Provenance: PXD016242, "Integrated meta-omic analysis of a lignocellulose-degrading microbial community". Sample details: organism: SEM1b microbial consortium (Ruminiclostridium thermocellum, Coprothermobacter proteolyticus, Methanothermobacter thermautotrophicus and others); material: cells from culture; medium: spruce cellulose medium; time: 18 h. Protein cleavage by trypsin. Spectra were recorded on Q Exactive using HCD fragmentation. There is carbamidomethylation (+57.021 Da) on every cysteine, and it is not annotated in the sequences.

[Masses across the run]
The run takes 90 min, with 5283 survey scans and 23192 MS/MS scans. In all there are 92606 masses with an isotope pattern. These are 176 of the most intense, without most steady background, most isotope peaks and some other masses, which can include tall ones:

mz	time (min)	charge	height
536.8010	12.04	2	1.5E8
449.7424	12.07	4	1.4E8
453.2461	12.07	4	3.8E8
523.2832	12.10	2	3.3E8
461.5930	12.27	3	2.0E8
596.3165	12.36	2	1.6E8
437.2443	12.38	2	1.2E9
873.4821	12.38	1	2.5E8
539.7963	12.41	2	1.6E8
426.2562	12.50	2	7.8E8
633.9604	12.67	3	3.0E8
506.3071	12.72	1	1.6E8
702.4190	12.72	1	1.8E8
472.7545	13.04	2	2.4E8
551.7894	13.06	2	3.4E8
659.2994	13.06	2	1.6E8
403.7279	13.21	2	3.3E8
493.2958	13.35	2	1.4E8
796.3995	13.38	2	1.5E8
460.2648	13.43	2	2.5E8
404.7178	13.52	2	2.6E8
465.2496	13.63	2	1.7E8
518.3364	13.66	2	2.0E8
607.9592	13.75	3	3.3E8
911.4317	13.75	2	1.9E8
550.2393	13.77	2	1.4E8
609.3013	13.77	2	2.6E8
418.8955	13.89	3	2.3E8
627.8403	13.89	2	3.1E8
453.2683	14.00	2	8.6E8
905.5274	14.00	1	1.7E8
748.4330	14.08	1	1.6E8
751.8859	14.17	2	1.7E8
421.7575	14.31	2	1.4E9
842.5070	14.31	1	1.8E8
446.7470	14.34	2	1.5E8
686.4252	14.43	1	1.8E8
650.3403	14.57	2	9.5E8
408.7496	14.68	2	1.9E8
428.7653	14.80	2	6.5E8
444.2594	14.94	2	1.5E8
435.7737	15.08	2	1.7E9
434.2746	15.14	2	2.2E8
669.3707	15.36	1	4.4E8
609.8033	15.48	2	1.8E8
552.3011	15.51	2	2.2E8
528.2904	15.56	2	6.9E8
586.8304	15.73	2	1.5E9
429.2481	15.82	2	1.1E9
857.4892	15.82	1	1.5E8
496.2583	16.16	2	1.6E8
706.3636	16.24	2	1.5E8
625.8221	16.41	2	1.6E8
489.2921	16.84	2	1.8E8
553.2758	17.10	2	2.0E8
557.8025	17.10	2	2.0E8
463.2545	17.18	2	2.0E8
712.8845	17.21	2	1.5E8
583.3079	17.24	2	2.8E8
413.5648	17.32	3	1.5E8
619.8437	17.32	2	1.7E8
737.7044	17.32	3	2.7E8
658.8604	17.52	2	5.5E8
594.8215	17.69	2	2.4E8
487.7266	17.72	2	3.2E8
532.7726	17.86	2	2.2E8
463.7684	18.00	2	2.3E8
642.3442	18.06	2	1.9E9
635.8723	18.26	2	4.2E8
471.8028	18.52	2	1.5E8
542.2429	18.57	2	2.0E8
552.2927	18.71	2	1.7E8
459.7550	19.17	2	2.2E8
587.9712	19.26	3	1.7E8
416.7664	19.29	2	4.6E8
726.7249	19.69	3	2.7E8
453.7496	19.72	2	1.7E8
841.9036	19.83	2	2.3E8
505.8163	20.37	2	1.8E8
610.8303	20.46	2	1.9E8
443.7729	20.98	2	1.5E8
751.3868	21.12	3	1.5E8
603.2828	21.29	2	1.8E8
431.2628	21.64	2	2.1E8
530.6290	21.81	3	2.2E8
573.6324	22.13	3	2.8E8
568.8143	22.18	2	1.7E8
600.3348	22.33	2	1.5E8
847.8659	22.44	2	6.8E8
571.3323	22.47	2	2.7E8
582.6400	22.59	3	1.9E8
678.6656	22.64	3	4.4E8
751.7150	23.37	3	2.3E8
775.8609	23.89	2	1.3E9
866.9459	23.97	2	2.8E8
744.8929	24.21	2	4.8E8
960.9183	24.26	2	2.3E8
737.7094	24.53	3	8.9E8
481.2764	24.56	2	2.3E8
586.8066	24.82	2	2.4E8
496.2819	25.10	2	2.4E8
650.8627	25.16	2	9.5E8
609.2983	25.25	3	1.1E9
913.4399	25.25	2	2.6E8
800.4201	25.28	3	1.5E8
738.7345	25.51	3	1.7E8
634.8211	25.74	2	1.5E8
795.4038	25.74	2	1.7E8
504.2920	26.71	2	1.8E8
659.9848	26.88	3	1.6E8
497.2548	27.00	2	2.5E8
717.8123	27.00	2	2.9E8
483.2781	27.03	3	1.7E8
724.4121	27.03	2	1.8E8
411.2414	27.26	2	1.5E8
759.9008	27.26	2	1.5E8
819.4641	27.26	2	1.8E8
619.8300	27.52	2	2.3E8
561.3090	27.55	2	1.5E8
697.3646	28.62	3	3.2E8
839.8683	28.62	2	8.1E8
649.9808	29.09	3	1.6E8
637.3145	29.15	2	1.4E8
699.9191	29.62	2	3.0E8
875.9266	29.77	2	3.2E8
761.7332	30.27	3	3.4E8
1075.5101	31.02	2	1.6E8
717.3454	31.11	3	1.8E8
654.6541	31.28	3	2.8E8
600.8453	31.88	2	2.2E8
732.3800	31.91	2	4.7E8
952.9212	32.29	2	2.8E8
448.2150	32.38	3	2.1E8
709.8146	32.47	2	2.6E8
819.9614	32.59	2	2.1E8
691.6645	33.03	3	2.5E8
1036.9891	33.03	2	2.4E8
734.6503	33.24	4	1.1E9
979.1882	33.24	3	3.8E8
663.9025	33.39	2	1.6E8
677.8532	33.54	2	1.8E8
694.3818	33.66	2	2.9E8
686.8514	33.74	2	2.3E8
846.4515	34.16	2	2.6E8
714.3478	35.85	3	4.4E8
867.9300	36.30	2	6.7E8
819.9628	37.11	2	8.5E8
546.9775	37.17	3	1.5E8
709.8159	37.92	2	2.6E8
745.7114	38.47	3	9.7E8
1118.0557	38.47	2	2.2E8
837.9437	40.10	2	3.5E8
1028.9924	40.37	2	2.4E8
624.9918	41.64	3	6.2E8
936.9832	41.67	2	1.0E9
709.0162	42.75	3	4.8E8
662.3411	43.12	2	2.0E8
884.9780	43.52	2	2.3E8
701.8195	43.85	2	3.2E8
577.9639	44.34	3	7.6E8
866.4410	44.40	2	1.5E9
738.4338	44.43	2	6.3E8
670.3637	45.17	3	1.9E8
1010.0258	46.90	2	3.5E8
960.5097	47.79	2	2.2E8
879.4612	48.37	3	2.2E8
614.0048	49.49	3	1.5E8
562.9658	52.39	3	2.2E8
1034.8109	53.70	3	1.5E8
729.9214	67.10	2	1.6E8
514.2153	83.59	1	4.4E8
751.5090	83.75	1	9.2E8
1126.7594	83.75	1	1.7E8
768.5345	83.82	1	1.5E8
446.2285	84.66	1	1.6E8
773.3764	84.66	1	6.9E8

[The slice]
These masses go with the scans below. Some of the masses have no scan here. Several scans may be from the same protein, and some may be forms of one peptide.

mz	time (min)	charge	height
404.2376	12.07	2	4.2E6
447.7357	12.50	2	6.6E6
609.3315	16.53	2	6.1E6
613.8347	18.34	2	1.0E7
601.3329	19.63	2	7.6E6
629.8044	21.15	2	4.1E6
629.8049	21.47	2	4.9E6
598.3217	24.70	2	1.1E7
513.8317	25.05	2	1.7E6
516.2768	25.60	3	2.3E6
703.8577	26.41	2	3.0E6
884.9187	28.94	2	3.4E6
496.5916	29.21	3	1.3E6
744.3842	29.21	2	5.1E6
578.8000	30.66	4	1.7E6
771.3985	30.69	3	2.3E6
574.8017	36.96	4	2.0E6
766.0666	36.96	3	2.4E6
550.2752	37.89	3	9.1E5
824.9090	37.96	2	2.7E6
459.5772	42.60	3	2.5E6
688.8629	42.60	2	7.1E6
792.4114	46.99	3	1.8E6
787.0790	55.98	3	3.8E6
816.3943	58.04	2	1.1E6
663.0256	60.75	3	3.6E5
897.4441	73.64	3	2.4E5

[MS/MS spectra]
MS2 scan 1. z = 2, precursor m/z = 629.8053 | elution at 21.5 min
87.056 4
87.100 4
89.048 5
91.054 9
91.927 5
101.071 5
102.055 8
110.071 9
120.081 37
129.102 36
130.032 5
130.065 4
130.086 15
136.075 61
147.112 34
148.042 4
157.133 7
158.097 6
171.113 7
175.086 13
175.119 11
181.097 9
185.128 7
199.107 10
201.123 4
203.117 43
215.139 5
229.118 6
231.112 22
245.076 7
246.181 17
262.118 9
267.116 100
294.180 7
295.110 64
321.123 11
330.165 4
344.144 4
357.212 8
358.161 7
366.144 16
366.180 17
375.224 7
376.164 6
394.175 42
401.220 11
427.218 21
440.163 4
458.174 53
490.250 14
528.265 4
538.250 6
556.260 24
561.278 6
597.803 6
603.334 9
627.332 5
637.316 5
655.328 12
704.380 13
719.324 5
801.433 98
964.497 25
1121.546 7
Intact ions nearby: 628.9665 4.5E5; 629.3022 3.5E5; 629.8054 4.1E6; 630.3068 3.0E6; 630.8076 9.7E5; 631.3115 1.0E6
Putative peptide: M[Oxidation]FYPTLDEVK
Confidence: 99%
Source protein: Anthranilate synthase component 1 (trpE, A3DDT0, Acetivibrio thermocellus)
Ion assignments:
102.055 → Imm-E
120.081 → Imm-F
129.102 → y1-H2O
130.086 → y1-NH3
136.075 → Imm-Y
147.112 → y1
171.113 → PT-CO internal
181.097 → PT-H2O internal
199.107 → PT internal
201.123 → LD-CO internal
215.139 → TL internal
229.118 → LD internal
231.112 → b2-CH4SO
245.076 → DE internal
246.181 → y2
267.116 → a2
295.110 → b2
330.165 → TLD internal
344.144 → DEV internal
357.212 → y3-H2O
358.161 → LDE internal
375.224 → y3
394.175 → b3-CH4SO
401.220 → y7++
427.218 → PTLD internal
440.163 → b3-H2O
458.174 → b3
490.250 → y4
556.260 → PTLDE internal
597.803 → precursor-CH4SO++
603.334 → y5
655.328 → PTLDEV internal
704.380 → y6
801.433 → y7
964.497 → y8

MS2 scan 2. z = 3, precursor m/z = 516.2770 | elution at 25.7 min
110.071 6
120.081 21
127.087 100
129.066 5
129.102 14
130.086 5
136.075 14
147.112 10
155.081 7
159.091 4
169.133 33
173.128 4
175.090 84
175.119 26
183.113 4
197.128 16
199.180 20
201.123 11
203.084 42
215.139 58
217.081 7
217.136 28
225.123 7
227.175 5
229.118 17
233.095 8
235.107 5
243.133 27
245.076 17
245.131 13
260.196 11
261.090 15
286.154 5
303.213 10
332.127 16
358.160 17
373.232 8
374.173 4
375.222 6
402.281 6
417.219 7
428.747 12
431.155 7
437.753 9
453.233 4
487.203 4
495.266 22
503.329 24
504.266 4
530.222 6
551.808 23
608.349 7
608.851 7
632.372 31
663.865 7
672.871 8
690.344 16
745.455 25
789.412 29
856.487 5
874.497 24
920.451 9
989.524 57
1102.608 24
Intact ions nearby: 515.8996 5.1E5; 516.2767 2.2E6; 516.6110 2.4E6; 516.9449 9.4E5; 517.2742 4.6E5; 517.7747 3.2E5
Putative peptide: AMEIIDELETVKR
Confidence: 99%
Source protein: Anthranilate synthase component 1 (trpE, A3DDT0, Acetivibrio thermocellus)
Ion assignments:
173.128 → TV-CO internal
175.090 → a2
175.119 → y1
183.113 → TV-H2O internal
199.180 → II-CO internal
201.123 → TV internal
203.084 → b2
215.139 → EI-CO internal
217.081 → DE-CO internal
225.123 → EI-H2O internal
227.175 → II internal
229.118 → ID internal
233.095 → ME-CO internal
243.133 → EI internal
245.076 → DE internal
261.090 → ME internal
303.213 → y2
332.127 → b3
358.160 → IDE internal
373.232 → y6++
374.173 → MEI internal
402.281 → y3
428.747 → y7-H2O++
437.753 → y7++
487.203 → DELE internal
495.266 → y8++
503.329 → y4
551.808 → y9++
608.349 → y10++
608.851 → y10++ M+1
632.372 → y5
663.865 → y11-H2O++
672.871 → y11++
745.455 → y6
856.487 → y7-H2O
874.497 → y7
989.524 → y8
1102.608 → y9

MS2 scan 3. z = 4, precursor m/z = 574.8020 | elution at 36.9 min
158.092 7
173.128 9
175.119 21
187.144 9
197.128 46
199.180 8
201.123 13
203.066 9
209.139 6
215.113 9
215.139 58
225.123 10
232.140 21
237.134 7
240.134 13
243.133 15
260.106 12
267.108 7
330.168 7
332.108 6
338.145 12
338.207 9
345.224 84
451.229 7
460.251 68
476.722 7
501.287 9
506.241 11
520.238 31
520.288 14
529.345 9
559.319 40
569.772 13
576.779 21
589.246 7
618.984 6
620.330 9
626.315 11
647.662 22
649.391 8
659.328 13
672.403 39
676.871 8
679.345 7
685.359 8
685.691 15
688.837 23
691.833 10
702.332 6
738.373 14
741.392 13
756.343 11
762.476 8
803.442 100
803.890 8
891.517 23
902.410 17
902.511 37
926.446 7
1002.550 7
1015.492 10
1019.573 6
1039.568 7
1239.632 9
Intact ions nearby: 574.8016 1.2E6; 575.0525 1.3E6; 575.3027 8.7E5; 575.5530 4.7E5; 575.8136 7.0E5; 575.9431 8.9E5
Putative peptide: ELLSDEKEIAEHVMLVDLGR
Confidence: 99%
Source protein: Anthranilate synthase component 1 (trpE, A3DDT0, Acetivibrio thermocellus)
Ion assignments:
158.092 → y1-NH3
173.128 → LS-CO internal
175.119 → y1
201.123 → LS internal
203.066 → SD internal
209.139 → HV-CO internal
215.113 → y2-NH3
215.139 → a2
225.123 → b2-H2O
232.140 → y2
237.134 → HV internal
243.133 → b2
267.108 → EH internal
332.108 → SDE internal
338.145 → AEH internal
338.207 → b3-H2O
345.224 → y3
451.229 → IAEH internal
460.251 → y4
520.288 → y9++
559.319 → y5
620.330 → y11++
647.662 → y17+++
672.403 → y6
676.871 → y12++
685.359 → y18+++
685.691 → y18+++ M+1
688.837 → b12-H2O++
738.373 → b13-H2O++
741.392 → y13++
803.442 → y7
803.890 → b14-H2O++
902.511 → y8
926.446 → b8-H2O
1039.568 → y9

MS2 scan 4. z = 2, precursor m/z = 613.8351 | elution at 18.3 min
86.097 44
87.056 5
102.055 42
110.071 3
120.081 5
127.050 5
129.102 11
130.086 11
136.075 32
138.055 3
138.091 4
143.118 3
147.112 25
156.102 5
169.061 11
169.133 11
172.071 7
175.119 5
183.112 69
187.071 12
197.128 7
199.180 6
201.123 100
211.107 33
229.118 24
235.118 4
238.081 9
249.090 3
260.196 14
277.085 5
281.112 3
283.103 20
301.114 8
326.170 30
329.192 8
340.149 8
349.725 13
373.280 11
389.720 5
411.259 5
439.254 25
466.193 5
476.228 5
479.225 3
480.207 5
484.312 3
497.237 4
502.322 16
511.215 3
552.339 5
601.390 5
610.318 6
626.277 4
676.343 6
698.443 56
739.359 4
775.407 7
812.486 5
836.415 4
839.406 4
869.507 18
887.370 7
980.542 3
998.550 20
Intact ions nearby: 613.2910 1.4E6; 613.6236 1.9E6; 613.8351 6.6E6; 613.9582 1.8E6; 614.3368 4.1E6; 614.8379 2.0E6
Putative peptide: EVEGNPVEIIK
Confidence: 99%
Source protein: Anthranilate synthase component 1 (trpE, A3DDT0, Acetivibrio thermocellus)
Ion assignments:
86.097 → Imm-L/I
87.056 → Imm-N
102.055 → a1
129.102 → y1-H2O
130.086 → y1-NH3
147.112 → y1
169.061 → EG-H2O internal
169.133 → PV-CO internal
172.071 → GN internal
187.071 → EG internal
197.128 → PV internal
201.123 → a2
211.107 → b2-H2O
229.118 → b2
260.196 → y2
283.103 → EGN-H2O internal
301.114 → EGN internal
326.170 → PVE internal
340.149 → b3-H2O
349.725 → y6++
373.280 → y3
439.254 → PVEI internal
484.312 → y4-H2O
502.322 → y4
511.215 → b5-H2O
552.339 → PVEII internal
601.390 → y5
626.277 → b6
698.443 → y6
812.486 → y7
869.507 → y8
980.542 → y9-H2O
998.550 → y9

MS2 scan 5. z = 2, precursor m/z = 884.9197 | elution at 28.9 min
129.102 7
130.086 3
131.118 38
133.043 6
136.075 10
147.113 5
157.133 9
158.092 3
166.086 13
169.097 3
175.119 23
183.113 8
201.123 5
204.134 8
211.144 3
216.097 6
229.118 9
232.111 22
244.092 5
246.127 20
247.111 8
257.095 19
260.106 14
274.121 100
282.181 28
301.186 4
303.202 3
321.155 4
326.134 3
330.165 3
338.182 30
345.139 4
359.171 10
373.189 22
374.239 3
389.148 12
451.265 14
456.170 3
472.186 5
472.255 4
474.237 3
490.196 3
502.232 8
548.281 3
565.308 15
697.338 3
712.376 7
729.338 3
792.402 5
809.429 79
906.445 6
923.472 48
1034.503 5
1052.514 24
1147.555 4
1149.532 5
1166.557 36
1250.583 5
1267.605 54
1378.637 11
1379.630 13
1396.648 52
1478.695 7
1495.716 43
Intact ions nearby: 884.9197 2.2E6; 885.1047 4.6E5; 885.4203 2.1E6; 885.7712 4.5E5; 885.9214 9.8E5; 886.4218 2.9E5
Putative peptide: LCVETNENPFNIYR
Confidence: 99%
Source protein: Anthranilate synthase component 1 (trpE, A3DDT0, Acetivibrio thermocellus)
Ion assignments:
133.043 → Imm-C(cam)
136.075 → Imm-Y
158.092 → y1-NH3
175.119 → y1
201.123 → VE-CO internal
216.097 → TN internal
229.118 → VE internal
232.111 → CV-CO internal
244.092 → NE internal
246.127 → a2
260.106 → CV internal
274.121 → b2
321.155 → y2-NH3
330.165 → VET internal
338.182 → y2
345.139 → ETN internal
359.171 → NPF internal
373.189 → b3
389.148 → CVE internal
451.265 → y3
472.255 → PFNI internal
474.237 → a4
490.196 → CVET internal
502.232 → b4
548.281 → y4-NH3
565.308 → y4
712.376 → y5
792.402 → y6-NH3
809.429 → y6
906.445 → y7-NH3
923.472 → y7
1034.503 → y8-H2O
1052.514 → y8
1149.532 → y9-NH3
1166.557 → y9
1250.583 → y10-NH3
1267.605 → y10
1378.637 → y11-H2O
1379.630 → y11-NH3
1396.648 → y11
1478.695 → y12-NH3
1495.716 → y12

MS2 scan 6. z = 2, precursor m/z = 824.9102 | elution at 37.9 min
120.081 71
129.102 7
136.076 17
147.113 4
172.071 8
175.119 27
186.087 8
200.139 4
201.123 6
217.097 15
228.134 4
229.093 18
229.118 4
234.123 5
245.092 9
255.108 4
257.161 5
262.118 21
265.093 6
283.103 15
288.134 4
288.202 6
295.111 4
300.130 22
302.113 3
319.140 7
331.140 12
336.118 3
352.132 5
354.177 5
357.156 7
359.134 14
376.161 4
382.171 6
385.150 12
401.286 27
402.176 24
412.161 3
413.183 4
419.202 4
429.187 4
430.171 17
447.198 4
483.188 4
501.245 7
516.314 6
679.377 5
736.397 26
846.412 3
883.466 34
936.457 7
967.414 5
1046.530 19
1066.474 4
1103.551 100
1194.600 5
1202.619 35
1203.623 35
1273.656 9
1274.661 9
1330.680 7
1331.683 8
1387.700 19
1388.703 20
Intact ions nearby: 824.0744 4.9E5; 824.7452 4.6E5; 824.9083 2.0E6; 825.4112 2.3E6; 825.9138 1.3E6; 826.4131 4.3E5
Putative peptide: FNGGAVGYFGYDLIR
Confidence: 99%
Source protein: Anthranilate synthase component 1 (trpE, A3DDT0, Acetivibrio thermocellus)
Ion assignments:
120.081 → Imm-F
136.076 → Imm-Y
172.071 → NG internal
175.119 → y1
186.087 → GGA internal
201.123 → DL-CO internal
228.134 → GAV internal
229.093 → NGG internal
229.118 → DL internal
234.123 → a2
245.092 → b2-NH3
262.118 → b2
288.202 → y2
300.130 → NGGA internal
302.113 → b3-NH3
319.140 → b3
336.118 → GYD internal
359.134 → b4-NH3
376.161 → b4
401.286 → y3
419.202 → a5
429.187 → b5-H2O
430.171 → b5-NH3
447.198 → b5
483.188 → FGYD internal
516.314 → y4
679.377 → y5
736.397 → y6
883.466 → y7
1046.530 → y8
1103.551 → y9
1202.619 → y10
1203.623 → y10 M+1
1273.656 → y11
1274.661 → y11 M+1
1330.680 → y12
1331.683 → y12 M+1
1387.700 → y13
1388.703 → y13 M+1

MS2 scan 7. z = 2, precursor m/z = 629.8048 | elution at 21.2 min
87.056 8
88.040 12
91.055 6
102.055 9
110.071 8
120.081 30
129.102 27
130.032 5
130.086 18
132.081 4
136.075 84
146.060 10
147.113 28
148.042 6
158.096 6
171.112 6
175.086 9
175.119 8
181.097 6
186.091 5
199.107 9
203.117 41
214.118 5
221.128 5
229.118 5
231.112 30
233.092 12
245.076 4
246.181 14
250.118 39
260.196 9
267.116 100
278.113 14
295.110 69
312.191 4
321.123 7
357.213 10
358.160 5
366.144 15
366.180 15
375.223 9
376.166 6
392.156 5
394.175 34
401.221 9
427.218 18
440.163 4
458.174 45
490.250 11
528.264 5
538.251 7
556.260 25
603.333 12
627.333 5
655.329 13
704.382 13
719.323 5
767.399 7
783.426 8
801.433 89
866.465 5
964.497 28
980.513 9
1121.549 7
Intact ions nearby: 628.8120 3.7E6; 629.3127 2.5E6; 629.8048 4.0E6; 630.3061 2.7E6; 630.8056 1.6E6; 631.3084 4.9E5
Same precursor as scan 1 and at about the same time. The peaks in common include that scan's y2, y3, y4, y5, y6, y7, y7++ and y8.
Putative peptide: M[Oxidation]FYPTLDEVK
Confidence: 99%
Source protein: Anthranilate synthase component 1 (trpE, A3DDT0, Acetivibrio thermocellus)
Ion assignments:
88.040 → Imm-D
102.055 → Imm-E
120.081 → Imm-F
129.102 → y1-H2O
130.086 → y1-NH3
136.075 → Imm-Y
147.113 → y1
171.112 → PT-CO internal
181.097 → PT-H2O internal
199.107 → PT internal
229.118 → LD internal
231.112 → b2-CH4SO
245.076 → DE internal
246.181 → y2
267.116 → a2
295.110 → b2
312.191 → PTL internal
357.213 → y3-H2O
358.160 → LDE internal
375.223 → y3
394.175 → b3-CH4SO
401.221 → y7++
427.218 → PTLD internal
440.163 → b3-H2O
458.174 → b3
490.250 → y4
556.260 → PTLDE internal
603.333 → y5
655.329 → PTLDEV internal
704.382 → y6
783.426 → y7-H2O
801.433 → y7
964.497 → y8

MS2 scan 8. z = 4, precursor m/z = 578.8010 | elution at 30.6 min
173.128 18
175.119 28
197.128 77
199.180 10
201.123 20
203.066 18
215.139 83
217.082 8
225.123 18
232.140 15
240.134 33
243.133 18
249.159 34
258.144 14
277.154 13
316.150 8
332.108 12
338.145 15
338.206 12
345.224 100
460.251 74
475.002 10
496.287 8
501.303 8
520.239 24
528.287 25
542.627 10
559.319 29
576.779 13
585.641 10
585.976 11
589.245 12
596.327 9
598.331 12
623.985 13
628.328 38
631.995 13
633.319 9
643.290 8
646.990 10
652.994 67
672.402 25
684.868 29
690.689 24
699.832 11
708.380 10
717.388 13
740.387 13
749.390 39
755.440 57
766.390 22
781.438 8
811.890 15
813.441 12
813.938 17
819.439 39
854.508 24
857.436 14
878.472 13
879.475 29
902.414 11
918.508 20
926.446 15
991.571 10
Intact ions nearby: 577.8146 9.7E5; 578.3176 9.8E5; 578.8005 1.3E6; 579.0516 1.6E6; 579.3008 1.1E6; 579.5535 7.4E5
Relative to scan 3, the neutral mass is about 16.00 Da heavier. Shared peaks include that scan's b2, y1, y2, y3, y4, y5 and y6. Shifted by that mass, divided by the ion's charge: scan 3's y7 to 819.439, y8 to 918.508, y9++ to 528.287, y11++ to 628.328, y12++ to 684.868.
Putative peptide: ELLSDEKEIAEHVM[Oxidation]LVDLGR
Confidence: 99%
Source protein: Anthranilate synthase component 1 (trpE, A3DDT0, Acetivibrio thermocellus)
Ion assignments:
173.128 → LS-CO internal
175.119 → y1
201.123 → LS internal
203.066 → SD internal
215.139 → a2
225.123 → b2-H2O
232.140 → y2
240.134 → EK-H2O internal
243.133 → b2
258.144 → EK internal
316.150 → LSD internal
332.108 → SDE internal
338.145 → AEH internal
338.206 → b3-H2O
345.224 → y3
460.251 → y4
496.287 → y9-CH4SO++
528.287 → y9++
542.627 → y14+++
559.319 → y5
585.641 → y15+++
585.976 → y15+++ M+1
596.327 → y11-CH4SO++
623.985 → y16+++
628.328 → y11++
652.994 → y17+++
672.402 → y6
684.868 → y12++
690.689 → y18+++
717.388 → y13-CH4SO++
740.387 → y13-H2O++
749.390 → y13++
755.440 → y7-CH4SO
781.438 → y14-CH4SO++
811.890 → b14-H2O++
813.441 → y14++
813.938 → y14++ M+1
819.439 → y7
854.508 → y8-CH4SO
918.508 → y8
926.446 → b8-H2O
991.571 → y9-CH4SO

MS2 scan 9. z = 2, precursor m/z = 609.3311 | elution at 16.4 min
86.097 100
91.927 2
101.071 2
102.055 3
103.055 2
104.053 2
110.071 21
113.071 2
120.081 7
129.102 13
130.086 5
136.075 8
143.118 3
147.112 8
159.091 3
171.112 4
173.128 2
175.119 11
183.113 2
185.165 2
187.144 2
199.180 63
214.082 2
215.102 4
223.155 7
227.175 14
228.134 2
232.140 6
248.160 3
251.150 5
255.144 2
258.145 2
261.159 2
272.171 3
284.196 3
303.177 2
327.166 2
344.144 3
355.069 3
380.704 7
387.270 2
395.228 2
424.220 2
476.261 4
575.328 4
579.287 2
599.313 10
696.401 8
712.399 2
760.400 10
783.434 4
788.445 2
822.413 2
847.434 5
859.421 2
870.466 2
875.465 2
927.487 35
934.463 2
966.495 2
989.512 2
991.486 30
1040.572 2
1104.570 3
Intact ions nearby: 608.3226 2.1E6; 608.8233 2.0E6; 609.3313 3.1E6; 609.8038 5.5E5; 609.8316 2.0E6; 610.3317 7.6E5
Putative peptide: IIGSSPEM[Oxidation]LVR
Confidence: 99%
Source protein: Anthranilate synthase component 1 (trpE, A3DDT0, Acetivibrio thermocellus)
Ion assignments:
86.097 → Imm-L/I
102.055 → Imm-E
104.053 → Imm-M
143.118 → IG-CO internal
171.112 → IG internal
175.119 → y1
199.180 → a2
227.175 → b2
258.145 → IGS internal
284.196 → b3
380.704 → y6++
387.270 → y3
424.220 → y7++
696.401 → y6-CH4SO
760.400 → y6
783.434 → y7-CH4SO
847.434 → y7
870.466 → y8-CH4SO
927.487 → y9-CH4SO
934.463 → y8
991.486 → y9
1040.572 → y10-CH4SO
1104.570 → y10

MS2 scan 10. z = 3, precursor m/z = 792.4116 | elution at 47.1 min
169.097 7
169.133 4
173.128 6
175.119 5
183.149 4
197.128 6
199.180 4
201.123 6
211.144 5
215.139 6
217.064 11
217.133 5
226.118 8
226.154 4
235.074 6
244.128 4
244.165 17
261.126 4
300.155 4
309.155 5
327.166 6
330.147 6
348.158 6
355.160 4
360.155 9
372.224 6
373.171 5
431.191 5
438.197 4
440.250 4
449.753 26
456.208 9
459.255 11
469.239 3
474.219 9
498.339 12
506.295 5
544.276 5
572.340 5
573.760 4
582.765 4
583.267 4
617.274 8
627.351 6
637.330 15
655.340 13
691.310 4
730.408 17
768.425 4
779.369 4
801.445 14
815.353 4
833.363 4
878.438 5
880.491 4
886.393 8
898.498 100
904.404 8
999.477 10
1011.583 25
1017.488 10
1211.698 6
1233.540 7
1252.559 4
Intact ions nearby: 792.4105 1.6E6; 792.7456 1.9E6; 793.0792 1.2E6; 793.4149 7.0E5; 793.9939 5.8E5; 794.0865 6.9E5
Putative peptide: EDKTPFDALM[Oxidation]SILPAGTLSGAPK
Confidence: 99%
Source protein: Anthranilate synthase component 1 (trpE, A3DDT0, Acetivibrio thermocellus)
Ion assignments:
169.097 → PA internal
173.128 → SI-CO internal
183.149 → LP-CO internal
197.128 → TL-H2O internal
201.123 → SI internal
211.144 → LP internal
215.139 → TL internal
217.064 → M[Oxidation]S-H2O internal
226.118 → PAG internal
226.154 → y2-H2O
235.074 → M[Oxidation]S internal
244.128 → DK internal
244.165 → y2
261.126 → LM[Oxidation] internal
300.155 → DAL internal
327.166 → PAGT internal
330.147 → LM[Oxidation]S-H2O internal
348.158 → LM[Oxidation]S internal
355.160 → b3-H2O
360.155 → PFD internal
372.224 → y4
373.171 → b3
431.191 → PFDA internal
440.250 → PAGTL internal
449.753 → y10++
456.208 → b4-H2O
459.255 → y5
474.219 → b4
506.295 → y11++
544.276 → PFDAL internal
572.340 → y6
573.760 → b10-H2O++
582.765 → b10++
583.267 → b10++ M+1
617.274 → b11-H2O++
691.310 → PFDALM[Oxidation] internal
730.408 → y8
801.445 → y9
815.353 → b7-H2O
833.363 → b7
880.491 → y10-H2O
886.393 → b8-H2O
898.498 → y10
904.404 → b8
999.477 → b9-H2O
1011.583 → y11
1017.488 → b9
1211.698 → y13
1233.540 → b11-H2O

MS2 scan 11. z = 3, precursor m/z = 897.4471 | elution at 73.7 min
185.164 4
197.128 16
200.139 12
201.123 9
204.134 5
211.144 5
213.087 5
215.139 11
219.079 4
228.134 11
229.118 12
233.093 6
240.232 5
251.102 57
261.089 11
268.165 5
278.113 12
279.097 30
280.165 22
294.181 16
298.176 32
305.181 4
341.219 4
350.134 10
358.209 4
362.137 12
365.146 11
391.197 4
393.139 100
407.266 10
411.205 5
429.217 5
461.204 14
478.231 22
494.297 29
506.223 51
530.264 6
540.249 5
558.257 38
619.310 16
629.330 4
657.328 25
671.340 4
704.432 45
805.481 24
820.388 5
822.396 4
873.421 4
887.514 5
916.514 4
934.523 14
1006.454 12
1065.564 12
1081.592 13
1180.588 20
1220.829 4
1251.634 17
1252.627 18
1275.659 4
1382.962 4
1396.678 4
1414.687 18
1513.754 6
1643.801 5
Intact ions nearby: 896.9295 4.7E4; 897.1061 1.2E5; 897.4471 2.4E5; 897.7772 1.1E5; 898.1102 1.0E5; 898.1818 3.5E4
Putative peptide: DYNIIPVTMEVYADMETPISLFK selected as M+1
Confidence: 99%
Source protein: Anthranilate synthase component 1 (trpE, A3DDT0, Acetivibrio thermocellus)
Ion assignments:
197.128 → PV internal
200.139 → NI-CO internal
201.123 → VT internal
204.134 → y3++
211.144 → IP internal
228.134 → NI internal
229.118 → EV internal
233.093 → TM internal
251.102 → a2
261.089 → b2-H2O
278.113 → YN internal
279.097 → b2
280.165 → PVT-H2O internal
294.181 → y2
298.176 → PVT internal
341.219 → NII internal
350.134 → YAD internal
362.137 → TME internal
365.146 → a3
391.197 → YNI internal
393.139 → b3
407.266 → y3
429.217 → PVTM internal
461.204 → VTME internal
478.231 → a4
494.297 → y4
506.223 → b4
558.257 → PVTME internal
619.310 → b5
657.328 → PVTMEV internal
704.432 → y6
805.481 → y7
916.514 → y8-H2O
934.523 → y8
1065.564 → y9
1180.588 → y10
1251.634 → y11
1252.627 → y11 M+1
1396.678 → y12-H2O
1414.687 → y12
1513.754 → y13

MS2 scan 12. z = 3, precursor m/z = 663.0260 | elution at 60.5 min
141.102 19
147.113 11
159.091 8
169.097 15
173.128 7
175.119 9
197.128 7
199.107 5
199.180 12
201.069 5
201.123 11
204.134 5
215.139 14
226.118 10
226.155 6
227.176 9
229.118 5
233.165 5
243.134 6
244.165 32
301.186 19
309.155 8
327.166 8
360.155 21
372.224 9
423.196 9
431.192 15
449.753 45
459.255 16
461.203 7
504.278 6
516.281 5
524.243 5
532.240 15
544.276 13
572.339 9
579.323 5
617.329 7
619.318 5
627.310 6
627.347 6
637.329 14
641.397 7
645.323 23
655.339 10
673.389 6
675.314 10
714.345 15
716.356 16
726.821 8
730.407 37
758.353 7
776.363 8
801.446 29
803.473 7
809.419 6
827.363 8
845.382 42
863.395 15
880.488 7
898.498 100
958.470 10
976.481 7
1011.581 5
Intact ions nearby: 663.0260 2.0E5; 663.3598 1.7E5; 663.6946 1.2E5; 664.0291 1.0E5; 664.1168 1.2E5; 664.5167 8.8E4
Relative to scan 10, the neutral mass is about 388.16 Da lighter. Shared peaks include that scan's y4, y5, y6, y8, y9, y10, y10++ and y11.
Putative peptide: TPFDALMSILPAGTLSGAPK
Confidence: 98%
Source protein: Anthranilate synthase component 1 (trpE, A3DDT0, Acetivibrio thermocellus)
Ion assignments:
141.102 → PA-CO internal
147.113 → y1
169.097 → PA internal
173.128 → SI-CO internal
197.128 → TL-H2O internal
199.107 → b2
199.180 → IL-CO internal
201.123 → SI internal
215.139 → TL internal
226.118 → PAG internal
226.155 → y2-H2O
227.176 → IL internal
244.165 → y2
327.166 → PAGT internal
360.155 → PFD internal
372.224 → y4
431.192 → PFDA internal
449.753 → y10++
459.255 → y5
461.203 → b4
532.240 → b5
544.276 → PFDAL internal
572.339 → y6
617.329 → a6
627.310 → b6-H2O
645.323 → b6
673.389 → y7
675.314 → PFDALM internal
730.407 → y8
758.353 → b7-H2O
776.363 → b7
801.446 → y9
845.382 → b8-H2O
863.395 → b8
880.488 → y10-H2O
898.498 → y10
958.470 → b9-H2O
976.481 → b9
1011.581 → y11

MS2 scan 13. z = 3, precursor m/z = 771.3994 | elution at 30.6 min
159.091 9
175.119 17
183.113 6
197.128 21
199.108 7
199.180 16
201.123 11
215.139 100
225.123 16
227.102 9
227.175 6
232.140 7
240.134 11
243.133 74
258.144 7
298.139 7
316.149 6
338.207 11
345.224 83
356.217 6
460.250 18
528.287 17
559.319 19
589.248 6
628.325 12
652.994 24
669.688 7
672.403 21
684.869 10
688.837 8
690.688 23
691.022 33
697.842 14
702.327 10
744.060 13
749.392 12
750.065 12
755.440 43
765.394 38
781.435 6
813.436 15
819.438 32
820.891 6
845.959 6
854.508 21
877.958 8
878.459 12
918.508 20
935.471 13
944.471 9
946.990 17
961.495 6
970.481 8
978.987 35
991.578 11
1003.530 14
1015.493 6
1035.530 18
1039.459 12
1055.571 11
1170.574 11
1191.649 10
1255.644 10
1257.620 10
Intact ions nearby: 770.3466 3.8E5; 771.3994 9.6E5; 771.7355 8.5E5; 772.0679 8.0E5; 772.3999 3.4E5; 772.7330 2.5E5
The same neutral mass as scan 8, in a different charge state and at about the same time. The peaks in common include scan 8's y8, y9++, y11++, y12++, y13++, y14++, y17+++ and y18+++.
Putative peptide: ELLSDEKEIAEHVM[Oxidation]LVDLGR
Confidence: 99%
Source protein: Anthranilate synthase component 1 (trpE, A3DDT0, Acetivibrio thermocellus)
Ion assignments:
175.119 → y1
183.113 → LS-H2O internal
199.180 → LL-CO internal
201.123 → LS internal
215.139 → a2
225.123 → b2-H2O
227.175 → LL internal
232.140 → y2
240.134 → EK-H2O internal
243.133 → b2
258.144 → EK internal
298.139 → LSD-H2O internal
316.149 → LSD internal
338.207 → b3-H2O
345.224 → y3
356.217 → b3
460.250 → y4
528.287 → y9++
559.319 → y5
628.325 → y11++
652.994 → y17+++
672.403 → y6
684.869 → y12++
688.837 → b12-H2O++
690.688 → y18+++
691.022 → y18+++ M+1
697.842 → b12++
749.392 → y13++
750.065 → precursor-CH4SO+++
755.440 → y7-CH4SO
765.394 → precursor-H2O+++
781.435 → y14-CH4SO++
813.436 → y14++
819.438 → y7
820.891 → b14++
845.959 → y15-CH4SO++
854.508 → y8-CH4SO
877.958 → y15++
878.459 → y15++ M+1
918.508 → y8
935.471 → y16++
946.990 → y17-CH4SO++
970.481 → y17-NH3++
978.987 → y17++
1003.530 → y18-CH4SO++
1035.530 → y18++
1055.571 → y9
1191.649 → y11-CH4SO
1255.644 → y11
1257.620 → b11

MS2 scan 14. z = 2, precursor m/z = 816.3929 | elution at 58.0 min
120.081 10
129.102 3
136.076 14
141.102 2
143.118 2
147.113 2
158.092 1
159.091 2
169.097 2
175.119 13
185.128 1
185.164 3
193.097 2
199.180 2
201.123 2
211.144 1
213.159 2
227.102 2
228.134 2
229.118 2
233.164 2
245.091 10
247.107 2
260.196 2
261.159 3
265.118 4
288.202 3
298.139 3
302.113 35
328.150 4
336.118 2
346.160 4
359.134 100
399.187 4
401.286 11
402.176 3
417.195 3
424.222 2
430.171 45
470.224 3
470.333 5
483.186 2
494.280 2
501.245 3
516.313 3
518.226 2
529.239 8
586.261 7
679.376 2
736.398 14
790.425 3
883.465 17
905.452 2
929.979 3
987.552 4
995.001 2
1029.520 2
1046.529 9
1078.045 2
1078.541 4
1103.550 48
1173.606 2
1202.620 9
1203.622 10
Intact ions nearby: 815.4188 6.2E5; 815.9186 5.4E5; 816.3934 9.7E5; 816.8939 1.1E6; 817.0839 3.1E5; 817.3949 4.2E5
Compared with scan 6, this peptide measures about 17.03 Da lighter. The peaks in common include that scan's y3, y4, y5, y6, y7, y8, y9 and y10. Moved by the same mass: that scan's b2 to 245.091, b3 to 302.113, b4 to 359.134, b5 to 430.171.
Putative peptide: FN[Ammonia-loss]GGAVGYFGYDLIR
Confidence: 75%
Source protein: Anthranilate synthase component 1 (trpE, A3DDT0, Acetivibrio thermocellus), if the peptide is right
Ion assignments:
120.081 → Imm-F
136.076 → Imm-Y
158.092 → y1-NH3
175.119 → y1
201.123 → DL-CO internal
228.134 → GAV internal
229.118 → DL internal
245.091 → b2
288.202 → y2
302.113 → b3
336.118 → GYD internal
359.134 → b4
401.286 → y3
402.176 → a5
430.171 → b5
483.186 → FGYD internal
501.245 → a6
516.313 → y4
529.239 → b6
586.261 → b7
679.376 → y5
736.398 → y6
883.465 → y7
1046.529 → y8
1103.550 → y9
1202.620 → y10
1203.622 → y10 M+1

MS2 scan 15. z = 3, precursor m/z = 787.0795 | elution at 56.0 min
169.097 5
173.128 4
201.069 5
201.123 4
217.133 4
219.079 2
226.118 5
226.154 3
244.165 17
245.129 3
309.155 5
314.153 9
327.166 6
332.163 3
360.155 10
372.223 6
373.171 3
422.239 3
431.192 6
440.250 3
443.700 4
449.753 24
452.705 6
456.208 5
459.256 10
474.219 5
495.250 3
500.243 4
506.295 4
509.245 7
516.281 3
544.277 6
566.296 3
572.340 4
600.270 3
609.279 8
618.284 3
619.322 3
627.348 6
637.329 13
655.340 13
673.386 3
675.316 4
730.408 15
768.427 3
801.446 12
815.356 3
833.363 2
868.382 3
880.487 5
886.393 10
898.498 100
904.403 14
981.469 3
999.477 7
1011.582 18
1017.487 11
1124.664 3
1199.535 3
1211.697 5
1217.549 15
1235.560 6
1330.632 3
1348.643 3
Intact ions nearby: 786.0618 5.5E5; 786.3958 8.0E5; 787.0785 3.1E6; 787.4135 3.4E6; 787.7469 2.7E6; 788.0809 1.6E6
Compared with scan 10, this peptide measures about 16.00 Da lighter. Recurring here: that scan's y6, y8, y9, y10, y10++, y11, y11++ and y13.
Putative peptide: EDKTPFDALMSILPAGTLSGAPK
Confidence: 99%
Source protein: Anthranilate synthase component 1 (trpE, A3DDT0, Acetivibrio thermocellus)
Ion assignments:
169.097 → PA internal
173.128 → SI-CO internal
201.069 → MS-H2O internal
201.123 → SI internal
217.133 → PF-CO internal
219.079 → MS internal
226.118 → PAG internal
226.154 → y2-H2O
244.165 → y2
245.129 → PF internal
314.153 → LMS-H2O internal
327.166 → PAGT internal
332.163 → LMS internal
360.155 → PFD internal
372.223 → y4
373.171 → b3
431.192 → PFDA internal
440.250 → PAGTL internal
443.700 → b8-H2O++
449.753 → y10++
452.705 → b8++
456.208 → b4-H2O
459.256 → y5
474.219 → b4
500.243 → b9-H2O++
506.295 → y11++
509.245 → b9++
544.277 → PFDAL internal
572.340 → y6
609.279 → b11-H2O++
618.284 → b11++
673.386 → y7
675.316 → PFDALM internal
730.408 → y8
801.446 → y9
815.356 → b7-H2O
833.363 → b7
880.487 → y10-H2O
886.393 → b8-H2O
898.498 → y10
904.403 → b8
999.477 → b9-H2O
1011.582 → y11
1017.487 → b9
1124.664 → y12
1211.697 → y13
1217.549 → b11-H2O
1235.560 → b11
1330.632 → b12-H2O
1348.643 → b12

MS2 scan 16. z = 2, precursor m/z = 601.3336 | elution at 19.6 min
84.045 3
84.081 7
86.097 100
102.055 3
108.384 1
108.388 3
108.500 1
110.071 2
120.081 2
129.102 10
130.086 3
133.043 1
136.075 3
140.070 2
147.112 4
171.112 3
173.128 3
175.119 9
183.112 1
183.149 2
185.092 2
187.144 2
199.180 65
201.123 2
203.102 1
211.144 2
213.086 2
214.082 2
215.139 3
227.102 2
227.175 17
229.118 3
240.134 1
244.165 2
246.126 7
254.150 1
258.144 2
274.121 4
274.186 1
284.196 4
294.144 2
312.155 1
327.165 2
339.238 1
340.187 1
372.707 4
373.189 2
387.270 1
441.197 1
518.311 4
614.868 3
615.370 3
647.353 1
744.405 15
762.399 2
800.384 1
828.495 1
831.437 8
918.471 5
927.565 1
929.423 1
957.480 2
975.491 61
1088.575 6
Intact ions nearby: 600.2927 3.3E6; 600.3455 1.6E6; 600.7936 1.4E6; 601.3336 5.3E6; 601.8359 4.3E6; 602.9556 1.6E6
Against scan 9, this peptide measures about 15.99 Da lighter. The peaks in common include that scan's b2, b3, y1 and y3. Shifted by that mass, divided by the ion's charge: scan 9's y6 to 744.405, y6++ to 372.707, y7 to 831.437, y8 to 918.471, y9 to 975.491.
Putative peptide: IIGSSPEMLVR
Confidence: 99%
Source protein: Anthranilate synthase component 1 (trpE, A3DDT0, Acetivibrio thermocellus)
Ion assignments:
84.045 → Imm-E-H2O
86.097 → Imm-L/I
102.055 → Imm-E
171.112 → IG internal
175.119 → y1
185.092 → SP internal
199.180 → a2
227.102 → PE internal
227.175 → b2
240.134 → IGS-H2O internal
258.144 → IGS internal
274.186 → y2
284.196 → b3
372.707 → y6++
387.270 → y3
518.311 → y4
647.353 → y5
744.405 → y6
831.437 → y7
918.471 → y8
957.480 → y9-H2O
975.491 → y9
1088.575 → y10

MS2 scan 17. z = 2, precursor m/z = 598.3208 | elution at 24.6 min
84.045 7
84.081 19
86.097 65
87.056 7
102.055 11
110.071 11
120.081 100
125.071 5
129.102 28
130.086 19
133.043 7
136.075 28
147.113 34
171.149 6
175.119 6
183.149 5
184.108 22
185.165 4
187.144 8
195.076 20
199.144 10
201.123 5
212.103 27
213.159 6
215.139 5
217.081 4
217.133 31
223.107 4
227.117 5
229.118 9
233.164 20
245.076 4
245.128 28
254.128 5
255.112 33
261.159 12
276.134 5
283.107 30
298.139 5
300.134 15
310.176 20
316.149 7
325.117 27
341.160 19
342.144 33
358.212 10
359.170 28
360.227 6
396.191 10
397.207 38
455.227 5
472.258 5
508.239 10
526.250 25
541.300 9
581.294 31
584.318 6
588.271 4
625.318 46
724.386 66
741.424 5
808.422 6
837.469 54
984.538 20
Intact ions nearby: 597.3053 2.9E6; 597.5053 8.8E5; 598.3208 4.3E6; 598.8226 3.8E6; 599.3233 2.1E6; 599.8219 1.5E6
Putative peptide: NPFLVVESYK
Confidence: 99%
Source protein: Anthranilate synthase component 1 (trpE, A3DDT0, Acetivibrio thermocellus)
Ion assignments:
84.045 → Imm-E-H2O
84.081 → Imm-K-NH3
86.097 → Imm-L/I
87.056 → a1
102.055 → Imm-E
120.081 → Imm-F
129.102 → y1-H2O
130.086 → y1-NH3
136.075 → Imm-Y
147.113 → y1
171.149 → VV-CO internal
184.108 → a2
185.165 → LV-CO internal
195.076 → b2-NH3
199.144 → VV internal
201.123 → VE-CO internal
212.103 → b2
213.159 → LV internal
217.081 → ES internal
217.133 → PF-CO internal
229.118 → VE internal
233.164 → FL-CO internal
245.128 → PF internal
261.159 → FL internal
298.139 → VES-H2O internal
310.176 → y2
316.149 → VES internal
341.160 → b3-H2O
342.144 → b3-NH3
358.212 → PFL internal
359.170 → b3
360.227 → FLV internal
397.207 → y3
455.227 → b4-NH3
472.258 → b4
508.239 → y4-H2O
526.250 → y4
541.300 → y9++
625.318 → y5
724.386 → y6
837.469 → y7
984.538 → y8

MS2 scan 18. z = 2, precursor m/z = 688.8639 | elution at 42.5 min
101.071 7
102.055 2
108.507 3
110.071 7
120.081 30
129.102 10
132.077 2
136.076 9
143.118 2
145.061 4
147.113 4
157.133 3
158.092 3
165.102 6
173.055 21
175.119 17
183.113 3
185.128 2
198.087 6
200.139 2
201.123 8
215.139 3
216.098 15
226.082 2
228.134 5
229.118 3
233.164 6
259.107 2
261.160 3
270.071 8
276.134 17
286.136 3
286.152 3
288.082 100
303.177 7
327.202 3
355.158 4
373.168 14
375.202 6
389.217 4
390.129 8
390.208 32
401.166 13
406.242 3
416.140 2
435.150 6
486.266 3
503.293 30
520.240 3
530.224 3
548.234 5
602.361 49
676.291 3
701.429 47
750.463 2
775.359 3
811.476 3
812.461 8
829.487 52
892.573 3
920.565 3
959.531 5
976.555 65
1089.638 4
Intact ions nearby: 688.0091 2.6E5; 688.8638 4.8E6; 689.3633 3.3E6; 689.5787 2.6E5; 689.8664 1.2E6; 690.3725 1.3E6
Putative peptide: DGDIFQVVLSQR
Confidence: 99%
Source protein: Anthranilate synthase component 1 (trpE, A3DDT0, Acetivibrio thermocellus)
Ion assignments:
101.071 → Imm-Q
120.081 → Imm-F
145.061 → a2
158.092 → y1-NH3
173.055 → b2
175.119 → y1
183.113 → LS-H2O internal
198.087 → SQ-H2O internal
200.139 → QV-CO internal
201.123 → LS internal
216.098 → SQ internal
228.134 → QV internal
229.118 → DI internal
233.164 → IF-CO internal
261.160 → IF internal
270.071 → b3-H2O
276.134 → FQ internal
286.152 → y2-NH3
288.082 → b3
303.177 → y2
327.202 → QVV internal
373.168 → a4
375.202 → FQV internal
389.217 → IFQ internal
390.208 → y3
401.166 → b4
406.242 → y7-H2O++
486.266 → y4-NH3
503.293 → y4
520.240 → a5
530.224 → b5-H2O
548.234 → b5
602.361 → y5
676.291 → b6
701.429 → y6
775.359 → b7
811.476 → y7-H2O
812.461 → y7-NH3
829.487 → y7
959.531 → y8-NH3
976.555 → y8
1089.638 → y9

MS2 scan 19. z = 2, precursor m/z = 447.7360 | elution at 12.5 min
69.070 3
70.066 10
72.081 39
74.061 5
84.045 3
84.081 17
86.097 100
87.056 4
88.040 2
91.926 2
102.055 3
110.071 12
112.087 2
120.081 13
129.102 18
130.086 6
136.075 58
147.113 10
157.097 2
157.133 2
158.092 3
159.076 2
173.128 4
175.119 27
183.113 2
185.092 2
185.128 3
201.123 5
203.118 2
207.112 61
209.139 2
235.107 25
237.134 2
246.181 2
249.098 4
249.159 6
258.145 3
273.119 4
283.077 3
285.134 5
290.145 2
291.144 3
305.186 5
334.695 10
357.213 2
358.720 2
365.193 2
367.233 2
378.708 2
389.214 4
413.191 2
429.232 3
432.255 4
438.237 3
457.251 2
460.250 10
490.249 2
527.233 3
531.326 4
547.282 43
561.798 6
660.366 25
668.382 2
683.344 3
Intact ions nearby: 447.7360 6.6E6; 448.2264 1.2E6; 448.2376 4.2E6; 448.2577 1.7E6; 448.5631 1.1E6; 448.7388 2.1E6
Putative peptide: AYISAVDR
Confidence: 90%
Source protein: Anthranilate synthase component 1 (trpE, A3DDT0, Acetivibrio thermocellus)
Ion assignments:
72.081 → Imm-V
86.097 → Imm-L/I
88.040 → Imm-D
112.087 → Imm-R-NH3
136.075 → Imm-Y
158.092 → y1-NH3
159.076 → SA internal
173.128 → IS-CO internal
175.119 → y1
183.113 → IS-H2O internal
201.123 → IS internal
207.112 → a2
235.107 → b2
258.145 → SAV internal
273.119 → y2-NH3
290.145 → y2
389.214 → y3
460.250 → y4
547.282 → y5
660.366 → y6

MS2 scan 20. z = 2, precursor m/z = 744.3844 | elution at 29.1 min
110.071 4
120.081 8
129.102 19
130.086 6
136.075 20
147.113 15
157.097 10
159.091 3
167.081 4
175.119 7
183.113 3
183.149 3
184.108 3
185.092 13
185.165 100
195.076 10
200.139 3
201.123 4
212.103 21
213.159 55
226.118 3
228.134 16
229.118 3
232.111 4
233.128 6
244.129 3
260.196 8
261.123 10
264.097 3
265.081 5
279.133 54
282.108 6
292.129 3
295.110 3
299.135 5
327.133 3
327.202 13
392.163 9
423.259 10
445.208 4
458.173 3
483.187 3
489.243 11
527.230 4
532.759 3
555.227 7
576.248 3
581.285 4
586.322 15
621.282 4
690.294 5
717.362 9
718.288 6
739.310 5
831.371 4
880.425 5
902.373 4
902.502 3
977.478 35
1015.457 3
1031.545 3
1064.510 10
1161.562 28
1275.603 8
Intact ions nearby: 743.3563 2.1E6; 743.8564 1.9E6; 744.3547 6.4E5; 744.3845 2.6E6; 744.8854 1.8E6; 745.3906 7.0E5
Putative peptide: VINPSPYMYYLK
Confidence: 99%
Source protein: Anthranilate synthase component 1 (trpE, A3DDT0, Acetivibrio thermocellus)
Ion assignments:
129.102 → y1-H2O
130.086 → y1-NH3
136.075 → Imm-Y
147.113 → y1
157.097 → PS-CO internal
167.081 → PS-H2O internal
184.108 → NP-CO internal
185.092 → PS internal
185.165 → a2
200.139 → IN-CO internal
212.103 → NP internal
213.159 → b2
228.134 → IN internal
233.128 → PY-CO internal
260.196 → y2
261.123 → PY internal
295.110 → YM internal
299.135 → NPS internal
327.133 → YY internal
327.202 → b3
392.163 → PYM internal
423.259 → y3
445.208 → PSPY internal
458.173 → YMY internal
489.243 → y7++
532.759 → y8++
555.227 → PYMY internal
576.248 → PSPYM internal
581.285 → y9++
586.322 → y4
717.362 → y5
718.288 → PYMYY internal
739.310 → PSPYMY internal
831.371 → PYMYYL internal
880.425 → y6
977.478 → y7
1064.510 → y8
1161.562 → y9
1275.603 → y10

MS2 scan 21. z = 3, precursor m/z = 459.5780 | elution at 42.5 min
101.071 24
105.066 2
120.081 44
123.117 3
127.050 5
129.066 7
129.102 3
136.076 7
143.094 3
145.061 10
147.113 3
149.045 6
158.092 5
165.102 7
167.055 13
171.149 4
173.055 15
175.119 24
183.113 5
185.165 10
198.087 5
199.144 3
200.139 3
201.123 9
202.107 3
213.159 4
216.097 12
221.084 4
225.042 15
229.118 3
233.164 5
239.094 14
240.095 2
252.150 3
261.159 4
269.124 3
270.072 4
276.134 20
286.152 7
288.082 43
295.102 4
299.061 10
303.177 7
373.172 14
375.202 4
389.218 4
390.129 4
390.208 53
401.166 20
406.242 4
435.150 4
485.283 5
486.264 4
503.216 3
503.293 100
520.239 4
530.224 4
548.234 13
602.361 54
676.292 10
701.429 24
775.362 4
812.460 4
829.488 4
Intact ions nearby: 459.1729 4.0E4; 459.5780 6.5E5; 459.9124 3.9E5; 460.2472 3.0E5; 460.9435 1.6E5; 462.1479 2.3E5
The same neutral mass as scan 18, at another charge and at about the same time. The peaks in common include that scan's b7, y1, y2, y3, y4, y5, y6 and y7.
Putative peptide: DGDIFQVVLSQR
Confidence: 99%
Source protein: Anthranilate synthase component 1 (trpE, A3DDT0, Acetivibrio thermocellus)
Ion assignments:
101.071 → Imm-Q
120.081 → Imm-F
145.061 → a2
158.092 → y1-NH3
171.149 → VV-CO internal
173.055 → b2
175.119 → y1
183.113 → LS-H2O internal
185.165 → VL-CO internal
198.087 → SQ-H2O internal
199.144 → VV internal
201.123 → LS internal
213.159 → VL internal
216.097 → SQ internal
229.118 → DI internal
233.164 → IF-CO internal
252.150 → y4++
261.159 → IF internal
270.072 → b3-H2O
276.134 → FQ internal
286.152 → y2-NH3
288.082 → b3
303.177 → y2
373.172 → a4
375.202 → FQV internal
389.218 → IFQ internal
390.208 → y3
401.166 → b4
406.242 → y7-H2O++
485.283 → y4-H2O
486.264 → y4-NH3
503.293 → y4
520.239 → a5
530.224 → b5-H2O
548.234 → b5
602.361 → y5
676.292 → b6
701.429 → y6
775.362 → b7
812.460 → y7-NH3
829.488 → y7

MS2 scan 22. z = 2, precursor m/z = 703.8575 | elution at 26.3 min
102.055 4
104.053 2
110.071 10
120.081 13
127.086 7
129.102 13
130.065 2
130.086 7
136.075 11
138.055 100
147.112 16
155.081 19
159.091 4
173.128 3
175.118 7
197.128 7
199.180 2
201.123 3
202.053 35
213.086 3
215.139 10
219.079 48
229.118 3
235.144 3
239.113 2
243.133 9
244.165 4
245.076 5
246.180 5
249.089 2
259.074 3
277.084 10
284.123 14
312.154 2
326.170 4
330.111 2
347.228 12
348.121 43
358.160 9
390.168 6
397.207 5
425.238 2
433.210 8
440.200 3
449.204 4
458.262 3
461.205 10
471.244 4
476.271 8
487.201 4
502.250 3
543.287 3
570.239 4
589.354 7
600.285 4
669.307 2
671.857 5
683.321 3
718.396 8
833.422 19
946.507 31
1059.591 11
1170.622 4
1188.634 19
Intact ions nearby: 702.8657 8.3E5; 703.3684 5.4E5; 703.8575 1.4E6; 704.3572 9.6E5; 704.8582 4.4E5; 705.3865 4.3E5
Putative peptide: AM[Oxidation]EIIDELETVK
Confidence: 99%
Source protein: Anthranilate synthase component 1 (trpE, A3DDT0, Acetivibrio thermocellus)
Ion assignments:
102.055 → Imm-E
104.053 → Imm-M
129.102 → y1-H2O
130.086 → y1-NH3
147.112 → y1
155.081 → b2-CH4SO
219.079 → b2
246.180 → y2
284.123 → b3-CH4SO
330.111 → b3-H2O
347.228 → y3
348.121 → b3
358.160 → IDE internal
390.168 → M[Oxidation]EI internal
397.207 → b4-CH4SO
433.210 → a4
458.262 → y4-H2O
461.205 → b4
471.244 → EIID internal
476.271 → y4
487.201 → DELE internal
589.354 → y5
671.857 → precursor-CH4SO++
718.396 → y6
833.422 → y7
946.507 → y8
1059.591 → y9
1170.622 → y10-H2O
1188.634 → y10

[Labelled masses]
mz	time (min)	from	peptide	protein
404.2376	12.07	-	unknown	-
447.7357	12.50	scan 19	AYISAVDR	trpE
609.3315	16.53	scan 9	IIGSSPEM[Oxidation]LVR	trpE
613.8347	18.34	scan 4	EVEGNPVEIIK	trpE
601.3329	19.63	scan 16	IIGSSPEMLVR	trpE
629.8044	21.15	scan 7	M[Oxidation]FYPTLDEVK	trpE
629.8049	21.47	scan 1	M[Oxidation]FYPTLDEVK	trpE
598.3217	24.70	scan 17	NPFLVVESYK	trpE
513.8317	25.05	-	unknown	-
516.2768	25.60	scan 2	AMEIIDELETVKR	trpE
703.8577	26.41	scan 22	AM[Oxidation]EIIDELETVK	trpE
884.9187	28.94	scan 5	LCVETNENPFNIYR	trpE
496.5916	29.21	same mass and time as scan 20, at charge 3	VINPSPYMYYLK	trpE
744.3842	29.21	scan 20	VINPSPYMYYLK	trpE
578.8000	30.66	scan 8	ELLSDEKEIAEHVM[Oxidation]LVDLGR	trpE
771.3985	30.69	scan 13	ELLSDEKEIAEHVM[Oxidation]LVDLGR	trpE
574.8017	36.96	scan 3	ELLSDEKEIAEHVMLVDLGR	trpE
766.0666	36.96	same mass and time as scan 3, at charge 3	ELLSDEKEIAEHVMLVDLGR	trpE
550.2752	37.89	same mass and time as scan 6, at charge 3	FNGGAVGYFGYDLIR	trpE
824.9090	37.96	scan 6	FNGGAVGYFGYDLIR	trpE
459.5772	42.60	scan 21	DGDIFQVVLSQR	trpE
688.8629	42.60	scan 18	DGDIFQVVLSQR	trpE
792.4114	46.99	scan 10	EDKTPFDALM[Oxidation]SILPAGTLSGAPK	trpE
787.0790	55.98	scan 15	EDKTPFDALMSILPAGTLSGAPK	trpE
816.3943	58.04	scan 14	FN[Ammonia-loss]GGAVGYFGYDLIR (uncertain)	trpE, if the peptide is right
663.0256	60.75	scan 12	TPFDALMSILPAGTLSGAPK	trpE
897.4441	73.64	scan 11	DYNIIPVTMEVYADMETPISLFK selected as M+1	trpE

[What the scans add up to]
- Scans 1, 2, 3, 4, 5, 6, 7, 8, 9, 10, 11, 12, 13, 15, 16, 17, 18, 19, 20, 21 and 22: 15 peptides of Anthranilate synthase component 1 (trpE, A3DDT0, Acetivibrio thermocellus). These scans cover residues 1-10, 15-37, 66-75, 89-99, 116-130, 181-188, 242-267, 271-282, 288-298, 328-347, 386-408 and 411-423 of its 494 residues. Scan 14 may belong here too.